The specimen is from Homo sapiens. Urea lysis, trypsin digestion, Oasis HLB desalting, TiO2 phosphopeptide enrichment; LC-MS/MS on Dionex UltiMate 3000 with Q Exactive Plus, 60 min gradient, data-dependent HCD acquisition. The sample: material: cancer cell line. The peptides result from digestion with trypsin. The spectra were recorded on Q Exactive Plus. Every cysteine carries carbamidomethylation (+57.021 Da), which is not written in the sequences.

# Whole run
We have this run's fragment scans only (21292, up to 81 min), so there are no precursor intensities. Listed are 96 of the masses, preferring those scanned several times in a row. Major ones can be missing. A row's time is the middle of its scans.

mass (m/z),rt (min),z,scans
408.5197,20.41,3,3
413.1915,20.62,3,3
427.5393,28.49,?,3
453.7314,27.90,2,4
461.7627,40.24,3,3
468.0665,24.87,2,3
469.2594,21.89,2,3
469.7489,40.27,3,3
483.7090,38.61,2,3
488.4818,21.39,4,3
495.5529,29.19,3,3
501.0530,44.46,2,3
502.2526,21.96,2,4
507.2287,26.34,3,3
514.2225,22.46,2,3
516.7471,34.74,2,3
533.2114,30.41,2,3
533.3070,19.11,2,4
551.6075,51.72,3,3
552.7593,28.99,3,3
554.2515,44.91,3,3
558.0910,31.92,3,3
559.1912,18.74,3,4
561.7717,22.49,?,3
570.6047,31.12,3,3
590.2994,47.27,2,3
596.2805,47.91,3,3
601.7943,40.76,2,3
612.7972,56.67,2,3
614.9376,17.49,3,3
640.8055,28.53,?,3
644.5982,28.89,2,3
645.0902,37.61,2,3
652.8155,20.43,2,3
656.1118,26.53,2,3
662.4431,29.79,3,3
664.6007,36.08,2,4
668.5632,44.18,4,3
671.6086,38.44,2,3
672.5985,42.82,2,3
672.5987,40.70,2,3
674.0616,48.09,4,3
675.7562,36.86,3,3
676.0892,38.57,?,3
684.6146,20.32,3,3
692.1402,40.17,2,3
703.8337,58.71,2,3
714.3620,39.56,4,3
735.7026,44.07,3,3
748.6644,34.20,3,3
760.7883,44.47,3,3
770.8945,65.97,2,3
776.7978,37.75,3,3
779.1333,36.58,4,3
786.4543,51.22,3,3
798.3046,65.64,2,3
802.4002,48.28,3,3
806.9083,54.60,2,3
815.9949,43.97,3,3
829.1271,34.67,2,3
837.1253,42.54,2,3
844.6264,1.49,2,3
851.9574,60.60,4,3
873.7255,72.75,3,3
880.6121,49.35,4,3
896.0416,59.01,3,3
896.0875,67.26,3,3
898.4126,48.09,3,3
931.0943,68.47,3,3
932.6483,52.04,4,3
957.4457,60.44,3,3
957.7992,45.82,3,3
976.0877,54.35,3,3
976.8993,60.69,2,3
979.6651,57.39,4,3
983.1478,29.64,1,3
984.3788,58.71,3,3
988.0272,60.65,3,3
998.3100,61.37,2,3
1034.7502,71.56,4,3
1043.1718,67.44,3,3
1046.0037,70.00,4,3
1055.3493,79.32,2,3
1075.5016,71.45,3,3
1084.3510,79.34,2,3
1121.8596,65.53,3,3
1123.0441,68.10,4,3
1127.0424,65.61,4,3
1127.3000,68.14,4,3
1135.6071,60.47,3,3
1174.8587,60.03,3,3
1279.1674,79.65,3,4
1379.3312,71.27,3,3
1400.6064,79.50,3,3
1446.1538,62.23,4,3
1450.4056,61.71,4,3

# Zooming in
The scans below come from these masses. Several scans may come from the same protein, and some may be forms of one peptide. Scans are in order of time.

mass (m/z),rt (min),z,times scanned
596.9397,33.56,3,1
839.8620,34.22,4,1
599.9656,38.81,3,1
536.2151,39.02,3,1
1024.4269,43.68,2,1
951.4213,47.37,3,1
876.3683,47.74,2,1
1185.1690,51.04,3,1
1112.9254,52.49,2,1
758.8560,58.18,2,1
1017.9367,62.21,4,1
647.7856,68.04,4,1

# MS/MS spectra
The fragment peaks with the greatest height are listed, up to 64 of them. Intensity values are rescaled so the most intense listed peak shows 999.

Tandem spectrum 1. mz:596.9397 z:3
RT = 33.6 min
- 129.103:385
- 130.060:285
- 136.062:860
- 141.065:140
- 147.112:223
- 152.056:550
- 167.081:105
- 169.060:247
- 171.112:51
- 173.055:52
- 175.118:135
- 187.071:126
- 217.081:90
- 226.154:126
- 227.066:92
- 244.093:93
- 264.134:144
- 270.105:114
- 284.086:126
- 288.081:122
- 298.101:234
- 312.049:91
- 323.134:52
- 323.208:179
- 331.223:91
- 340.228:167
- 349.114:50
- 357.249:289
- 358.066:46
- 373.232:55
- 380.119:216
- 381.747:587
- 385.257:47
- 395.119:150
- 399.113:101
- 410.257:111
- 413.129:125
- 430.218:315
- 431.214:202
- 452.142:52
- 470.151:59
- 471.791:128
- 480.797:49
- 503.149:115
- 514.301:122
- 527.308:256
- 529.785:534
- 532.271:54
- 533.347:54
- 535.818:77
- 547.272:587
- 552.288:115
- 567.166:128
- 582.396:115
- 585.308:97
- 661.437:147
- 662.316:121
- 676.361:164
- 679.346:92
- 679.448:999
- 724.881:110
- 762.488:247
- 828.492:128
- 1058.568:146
Possible peptides:
#1 EGEDGDQPTT[Phospho]PPKPLK	good
From: DNA ligase 1 (LIG1, P18858)
Fragment matches: 129.10 y1-18; 147.11 y1; 169.06 b2-18; 187.07 b2; 288.08 internal DGD; 298.10 b3-18; 323.21 internal PPK; 340.23 y6(2+); 357.25 y3; 380.12 internal PTT[Phospho]; 381.75 y7-98(2+); 413.13 b4-18; 470.15 b5-18; 480.80 y9-98(2+); 529.79 y9(2+); 533.35 internal PPKPL; 582.40 y5; 679.45 y6; 762.49 y7-98; 1058.57 y9

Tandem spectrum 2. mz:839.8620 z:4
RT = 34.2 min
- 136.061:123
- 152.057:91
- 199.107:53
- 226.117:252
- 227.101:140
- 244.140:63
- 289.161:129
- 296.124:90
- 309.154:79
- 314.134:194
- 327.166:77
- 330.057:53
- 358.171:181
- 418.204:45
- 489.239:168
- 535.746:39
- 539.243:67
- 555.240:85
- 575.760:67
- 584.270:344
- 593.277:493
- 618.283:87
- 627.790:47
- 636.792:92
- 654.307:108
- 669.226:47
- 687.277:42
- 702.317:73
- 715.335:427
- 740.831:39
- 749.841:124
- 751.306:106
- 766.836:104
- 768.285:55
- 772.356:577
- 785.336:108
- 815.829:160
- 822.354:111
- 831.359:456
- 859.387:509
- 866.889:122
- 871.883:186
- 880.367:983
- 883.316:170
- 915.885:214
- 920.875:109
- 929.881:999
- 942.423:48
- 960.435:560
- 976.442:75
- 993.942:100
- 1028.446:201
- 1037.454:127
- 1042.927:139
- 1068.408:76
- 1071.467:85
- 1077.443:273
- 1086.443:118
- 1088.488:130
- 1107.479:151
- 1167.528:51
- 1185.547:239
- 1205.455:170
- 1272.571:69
Possible peptides:
#1 RSS[Phospho]EEVDGQHPAQEEVPESPQTSGPEAENR	good
#2 RS[Phospho]SEEVDGQHPAQEEVPESPQTSGPEAENR	speculative
Localization is not certain.
From: CapZ-interacting protein (RCSD1, Q6JBY9)
Fragment matches under the best match: 199.11 internal PE-28; 226.12 internal PQ; 227.10 internal PE; 244.14 b2; 289.16 y2; 296.12 internal PES-18; 309.15 internal PQT-18; 314.13 internal PES; 327.17 internal PQT; 358.17 y6(2+); 418.20 y3; 489.24 y4; 535.75 y10-18(2+); 539.24 internal PESPQ; 555.24 internal PAQEE; 584.27 y11-18(2+); 593.28 y11(2+); 618.28 y5; 627.79 y12-18(2+); 636.79 y12(2+); 654.31 internal PAQEEV; 669.23 b5; 687.28 b12(2+); 702.32 b13-98(2+); 715.34 y6; 740.83 y14-18(2+); 749.84 y14(2+); 751.31 b13(2+); 766.84 b14-98(2+); 768.29 b6; 772.36 y7; 785.34 b7-98; 815.83 b14(2+); 831.36 b15-98(2+); 859.39 y8; 883.32 b7; 920.88 b16-18(2+); 929.88 b16(2+); 942.42 y9-18; 960.44 y9; 993.94 b18-98(2+); 1037.45 b19-98(2+); 1042.93 b18(2+); 1071.47 y10-17; 1077.44 b19-18(2+); 1086.44 b19(2+); 1088.49 y10; 1107.48 b10-98; 1167.53 y11-18; 1185.55 y11; 1205.46 b10; 1272.57 y12

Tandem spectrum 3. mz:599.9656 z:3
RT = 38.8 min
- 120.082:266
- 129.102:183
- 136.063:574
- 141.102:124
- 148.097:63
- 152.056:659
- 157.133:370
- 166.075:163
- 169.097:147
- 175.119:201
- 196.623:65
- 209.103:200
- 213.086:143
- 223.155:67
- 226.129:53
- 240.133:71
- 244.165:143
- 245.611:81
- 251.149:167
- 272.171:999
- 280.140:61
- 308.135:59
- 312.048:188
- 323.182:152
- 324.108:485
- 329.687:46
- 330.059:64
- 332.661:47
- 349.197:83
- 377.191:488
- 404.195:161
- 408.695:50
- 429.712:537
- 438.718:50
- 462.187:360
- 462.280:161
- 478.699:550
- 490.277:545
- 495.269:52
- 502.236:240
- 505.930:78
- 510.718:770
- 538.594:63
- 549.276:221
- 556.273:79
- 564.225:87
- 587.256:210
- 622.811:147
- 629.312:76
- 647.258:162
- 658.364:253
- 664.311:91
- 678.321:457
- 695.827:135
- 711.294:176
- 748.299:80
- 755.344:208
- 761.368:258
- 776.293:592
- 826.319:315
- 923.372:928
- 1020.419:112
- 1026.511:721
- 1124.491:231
Possible peptides: no reliable match

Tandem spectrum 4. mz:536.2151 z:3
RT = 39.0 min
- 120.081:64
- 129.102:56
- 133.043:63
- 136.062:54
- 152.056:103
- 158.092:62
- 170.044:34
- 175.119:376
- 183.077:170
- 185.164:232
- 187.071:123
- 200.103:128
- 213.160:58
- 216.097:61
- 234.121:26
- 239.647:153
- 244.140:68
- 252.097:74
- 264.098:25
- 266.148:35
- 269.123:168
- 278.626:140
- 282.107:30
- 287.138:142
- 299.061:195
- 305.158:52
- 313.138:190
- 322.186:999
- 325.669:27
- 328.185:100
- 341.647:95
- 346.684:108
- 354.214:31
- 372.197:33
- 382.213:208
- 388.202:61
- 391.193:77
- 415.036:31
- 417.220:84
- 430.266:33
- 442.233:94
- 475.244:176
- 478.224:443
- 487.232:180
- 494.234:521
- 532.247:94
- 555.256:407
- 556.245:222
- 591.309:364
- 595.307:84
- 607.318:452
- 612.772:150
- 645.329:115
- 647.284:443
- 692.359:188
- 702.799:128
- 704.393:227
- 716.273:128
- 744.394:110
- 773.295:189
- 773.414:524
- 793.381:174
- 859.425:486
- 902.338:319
Possible peptides:
#1 RSQS[Phospho]DCGELGDFR	firm
From: CapZ-interacting protein (RCSD1, Q6JBY9)
Fragment matches: 120.08 imm(F); 133.04 imm(C(cam)); 158.09 y1-17; 175.12 y1; 244.14 b2; 278.63 b5-98(2+); 305.16 y2-17; 322.19 y2; 372.20 b3; 494.23 y4; 556.25 b5-98; 607.32 y5; 716.27 b6-98; 773.30 b7-98; 793.38 y7; 902.34 b8-98

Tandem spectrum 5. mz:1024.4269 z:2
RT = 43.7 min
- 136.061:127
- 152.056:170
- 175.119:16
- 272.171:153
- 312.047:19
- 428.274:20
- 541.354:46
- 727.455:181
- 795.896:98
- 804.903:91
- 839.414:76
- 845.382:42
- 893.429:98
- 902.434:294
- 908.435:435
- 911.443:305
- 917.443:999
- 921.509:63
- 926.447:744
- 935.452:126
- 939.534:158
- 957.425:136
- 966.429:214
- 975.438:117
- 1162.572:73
Possible peptides:
#1 SSS[Phospho]QSGSGPSS[Phospho]PDSVLRPR	speculative
#2 S[Phospho]SSQSGSGPSS[Phospho]PDSVLRPR	speculative
#3 SS[Phospho]SQSGSGPSS[Phospho]PDSVLRPR	speculative
Localization is not certain.
From: Leucine-rich repeat and calponin homology domain-containing protein 4 (LRCH4, O75427), if the peptide is right
Fragment matches under the best match: 175.12 y1; 272.17 y2; 428.27 y3; 541.35 y4; 727.46 y6; 804.90 y16-98(2+); 845.38 y16-17(2+); 939.53 y8; 975.44 prec-98(2+)

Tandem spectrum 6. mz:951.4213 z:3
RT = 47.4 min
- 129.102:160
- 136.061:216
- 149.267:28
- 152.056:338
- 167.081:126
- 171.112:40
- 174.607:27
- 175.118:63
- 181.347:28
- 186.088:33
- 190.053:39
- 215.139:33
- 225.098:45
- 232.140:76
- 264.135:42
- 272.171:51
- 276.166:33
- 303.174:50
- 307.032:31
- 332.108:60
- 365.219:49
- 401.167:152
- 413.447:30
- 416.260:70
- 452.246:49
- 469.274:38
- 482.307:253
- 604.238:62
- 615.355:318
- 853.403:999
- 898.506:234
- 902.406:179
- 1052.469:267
Possible peptides:
#1 [Acetyl]-M[Oxidation]EERPAETNANVDNSAS[Phospho]PSVAQLAGR	fair
#2 [Acetyl]-M[Oxidation]EERPAETNANVDNS[Phospho]ASPSVAQLAGR	speculative
Localization is not certain.
From: CapZ-interacting protein (RCSD1, Q6JBY9)
Fragment matches under the best match: 175.12 y1; 190.05 b1; 232.14 y2; 303.17 y3; 416.26 y4; 604.24 b4; 615.36 y6; 898.51 y9

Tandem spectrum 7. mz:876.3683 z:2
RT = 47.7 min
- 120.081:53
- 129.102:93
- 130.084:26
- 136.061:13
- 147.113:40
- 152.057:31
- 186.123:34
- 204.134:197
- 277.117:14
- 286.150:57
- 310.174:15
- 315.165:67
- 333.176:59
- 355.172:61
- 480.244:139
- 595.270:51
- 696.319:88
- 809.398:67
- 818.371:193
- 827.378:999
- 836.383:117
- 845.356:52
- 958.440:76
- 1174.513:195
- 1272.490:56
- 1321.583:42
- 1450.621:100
Possible peptides:
#1 RES[Phospho]CGSSVLTDFEGK	fair
#2 RESCGS[Phospho]SVLTDFEGK	speculative
#3 RESCGSS[Phospho]VLTDFEGK	speculative
Localization is not certain.
From: Isoform 5 of Zinc finger protein 185 (ZNF185, O15231-5) (or a close relative)
Fragment matches under the best match: 120.08 imm(F); 129.10 y1-18; 130.08 y1-17; 147.11 y1; 186.12 y2-18; 204.13 y2; 277.12 internal FE; 286.15 b2; 315.17 y3-18; 333.18 y3; 355.17 b3-98; 480.24 y4; 595.27 y5; 696.32 y6; 809.40 y7; 827.38 prec-98(2+); 845.36 b8-98; 958.44 b9-98; 1174.51 b11-98; 1272.49 b11; 1321.58 b12-98; 1450.62 b13-98

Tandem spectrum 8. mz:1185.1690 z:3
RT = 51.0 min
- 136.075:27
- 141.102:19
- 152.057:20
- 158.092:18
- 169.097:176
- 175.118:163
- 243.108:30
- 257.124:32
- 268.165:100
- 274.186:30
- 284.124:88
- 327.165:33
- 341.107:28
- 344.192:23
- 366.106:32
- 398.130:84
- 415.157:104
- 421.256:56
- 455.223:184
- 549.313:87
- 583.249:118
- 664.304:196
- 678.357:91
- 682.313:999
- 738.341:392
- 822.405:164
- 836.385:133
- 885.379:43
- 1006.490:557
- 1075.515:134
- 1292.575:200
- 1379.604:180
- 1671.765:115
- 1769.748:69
Possible peptides:
#1 GGQGDPAVPT[Phospho]QQPADPSTPEQQNS[Phospho]PSGSEQFVR	tentative
#2 GGQGDPAVPTQQPADPST[Phospho]PEQQNS[Phospho]PSGSEQFVR	speculative
#3 GGQGDPAVPTQQPADPS[Phospho]TPEQQNS[Phospho]PSGSEQFVR	speculative
Localization is not certain.
From: Isoform 5 of Zinc finger protein 185 (ZNF185, O15231-5) (or a close relative)
Fragment matches under the best match: 141.10 internal PA-28; 158.09 y1-17; 169.10 internal PA; 175.12 y1; 243.11 b3; 257.12 internal QQ; 268.17 internal PAV; 274.19 y2; 284.12 internal DPA; 398.13 b5-17; 415.16 b5; 421.26 y3; 455.22 y8(2+); 549.31 y4; 583.25 b7; 664.30 b8-18; 678.36 y5; 682.31 b8; 822.41 y7; 836.39 y15-98(2+); 885.38 y15(2+); 1006.49 y9; 1075.52 y10-98; 1671.77 y15-98; 1769.75 y15

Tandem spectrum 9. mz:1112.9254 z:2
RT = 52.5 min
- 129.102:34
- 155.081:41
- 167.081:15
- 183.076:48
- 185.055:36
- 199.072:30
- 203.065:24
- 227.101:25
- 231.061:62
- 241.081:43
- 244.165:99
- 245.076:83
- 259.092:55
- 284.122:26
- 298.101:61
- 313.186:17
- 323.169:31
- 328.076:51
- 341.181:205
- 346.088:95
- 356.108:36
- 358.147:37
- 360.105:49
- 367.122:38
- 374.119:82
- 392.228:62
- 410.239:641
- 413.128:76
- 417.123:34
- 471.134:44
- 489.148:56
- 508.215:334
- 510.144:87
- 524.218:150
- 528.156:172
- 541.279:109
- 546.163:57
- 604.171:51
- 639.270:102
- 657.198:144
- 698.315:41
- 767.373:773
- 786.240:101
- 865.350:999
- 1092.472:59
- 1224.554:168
Possible peptides:
#1 EADDDEEVDDNIPEMPS[Phospho]PK	good
From: DNA (cytosine-5)-methyltransferase 1 (DNMT1, P26358)
Fragment matches: 129.10 y1-18; 183.08 b2-18; 203.07 internal DD-28; 227.10 internal PE; 231.06 internal DD; 241.08 internal EE-18; 244.17 y2; 245.08 internal DE; 259.09 internal EE; 298.10 b3-18; 313.19 y3-98; 346.09 internal DDD; 356.11 internal DEE-18; 360.11 internal DDE; 374.12 internal DEE; 410.24 y4-98; 413.13 b4-18; 417.12 internal ADDD; 489.15 internal DDEE; 508.22 y4; 528.16 b5-18; 541.28 y5-98; 546.16 b5; 657.20 b6-18; 767.37 y7-98; 786.24 b7-18; 865.35 y7; 1092.47 y9; 1224.55 y11-98

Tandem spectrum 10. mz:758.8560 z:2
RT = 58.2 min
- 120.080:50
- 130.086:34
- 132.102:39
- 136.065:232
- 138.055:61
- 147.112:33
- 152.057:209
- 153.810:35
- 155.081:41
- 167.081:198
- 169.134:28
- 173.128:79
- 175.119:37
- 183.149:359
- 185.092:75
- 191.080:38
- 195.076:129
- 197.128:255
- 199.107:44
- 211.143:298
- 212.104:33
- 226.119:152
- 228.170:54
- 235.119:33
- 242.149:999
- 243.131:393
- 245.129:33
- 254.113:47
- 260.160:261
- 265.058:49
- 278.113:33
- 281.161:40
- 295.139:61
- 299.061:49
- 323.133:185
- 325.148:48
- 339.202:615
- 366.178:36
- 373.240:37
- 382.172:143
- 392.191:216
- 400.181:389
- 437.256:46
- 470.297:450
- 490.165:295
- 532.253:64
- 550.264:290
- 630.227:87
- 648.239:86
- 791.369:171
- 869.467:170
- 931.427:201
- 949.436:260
Possible peptides:
#1 ASPS[Phospho]PQPSSQPLQI	fair
#2 AS[Phospho]PSPQPSSQPLQI	speculative
Localization is not certain.
From: Echinoderm microtubule-associated protein-like 4 (EML4, Q9HC35)
Fragment matches under the best match: 132.10 y1; 242.15 y2-18; 243.13 y2-17; 260.16 y2; 325.15 b4-98; 339.20 internal QPL; 400.18 internal QPSS; 470.30 y4; 550.26 b6-98; 630.23 b6-18; 648.24 b6; 869.47 y8; 949.44 b10-98

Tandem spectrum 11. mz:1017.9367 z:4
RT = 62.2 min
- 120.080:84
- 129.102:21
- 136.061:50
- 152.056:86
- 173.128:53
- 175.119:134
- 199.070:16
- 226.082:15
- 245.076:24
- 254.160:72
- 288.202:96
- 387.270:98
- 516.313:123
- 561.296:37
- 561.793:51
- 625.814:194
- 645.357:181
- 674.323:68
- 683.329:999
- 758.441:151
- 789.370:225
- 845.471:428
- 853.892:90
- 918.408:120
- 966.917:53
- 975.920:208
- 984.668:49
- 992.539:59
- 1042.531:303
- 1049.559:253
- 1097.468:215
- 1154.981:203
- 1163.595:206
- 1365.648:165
Possible peptides:
#1 RPWRPEEAVEDPDEEDEDNTS[Phospho]EAENGFSLEEVLR	tentative
#2 RPWRPEEAVEDPDEEDEDNT[Phospho]SEAENGFSLEEVLR	speculative
Localization is not certain.
From: CCAAT/enhancer-binding protein zeta (CEBPZ, Q03701)
Fragment matches under the best match: 120.08 imm(F); 175.12 y1; 245.08 internal ED; 254.16 b2; 288.20 y2; 387.27 y3; 516.31 y4; 561.30 b9(2+); 561.79 b9(2+)+i; 625.81 b10(2+); 645.36 y5; 674.32 b11-18(2+); 683.33 b11(2+); 758.44 y6; 789.37 b13(2+); 845.47 y7; 853.89 b14(2+); 918.41 b15(2+); 966.92 b16-18(2+); 975.92 b16(2+); 992.54 y8; 1049.56 y9; 1154.98 b19(2+); 1163.60 y10; 1365.65 b11

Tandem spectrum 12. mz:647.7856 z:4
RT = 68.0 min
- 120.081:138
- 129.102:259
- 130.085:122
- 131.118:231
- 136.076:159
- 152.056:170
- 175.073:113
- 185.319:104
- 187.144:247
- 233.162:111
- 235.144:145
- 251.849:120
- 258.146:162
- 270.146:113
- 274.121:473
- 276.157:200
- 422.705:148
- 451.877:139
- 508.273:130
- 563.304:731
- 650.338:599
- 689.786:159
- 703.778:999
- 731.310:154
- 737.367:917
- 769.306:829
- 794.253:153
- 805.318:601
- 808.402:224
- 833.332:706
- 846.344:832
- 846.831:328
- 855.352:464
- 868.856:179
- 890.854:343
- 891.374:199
Possible peptides: unassigned

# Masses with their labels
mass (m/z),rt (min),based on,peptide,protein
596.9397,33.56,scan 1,EGEDGDQPTT[Phospho]PPKPLK,LIG1
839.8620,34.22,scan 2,RSS[Phospho]EEVDGQHPAQEEVPESPQTSGPEAENR (site uncertain),RCSD1
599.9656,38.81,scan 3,unknown,-
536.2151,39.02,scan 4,RSQS[Phospho]DCGELGDFR,RCSD1
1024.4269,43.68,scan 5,SSS[Phospho]QSGSGPSS[Phospho]PDSVLRPR (only a guess),"LRCH4, if the peptide is right"
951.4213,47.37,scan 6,[Acetyl]-M[Oxidation]EERPAETNANVDNSAS[Phospho]PSVAQLAGR (site uncertain),RCSD1
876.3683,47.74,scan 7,RES[Phospho]CGSSVLTDFEGK (site uncertain),ZNF185 (or a close relative)
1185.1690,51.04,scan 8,GGQGDPAVPT[Phospho]QQPADPSTPEQQNS[Phospho]PSGSEQFVR (site uncertain),ZNF185 (or a close relative)
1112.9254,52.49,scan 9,EADDDEEVDDNIPEMPS[Phospho]PK,DNMT1
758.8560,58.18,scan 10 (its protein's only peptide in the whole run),ASPS[Phospho]PQPSSQPLQI (site uncertain),EML4 (rests on one peptide)
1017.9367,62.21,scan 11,RPWRPEEAVEDPDEEDEDNTS[Phospho]EAENGFSLEEVLR (site uncertain),CEBPZ
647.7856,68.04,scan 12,unknown,-

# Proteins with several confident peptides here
- Scans 2, 4 and 6: 3 peptides of CapZ-interacting protein (RCSD1, Q6JBY9). These scans cover residues 1-26, 176-188 and 266-295 of its 416 residues.
- Scans 7 and 8: 2 peptides of Isoform 5 of Zinc finger protein 185 (ZNF185, O15231-5). These scans cover residues 242-256 and 275-307 of its 468 residues. Each could also come from a close relative.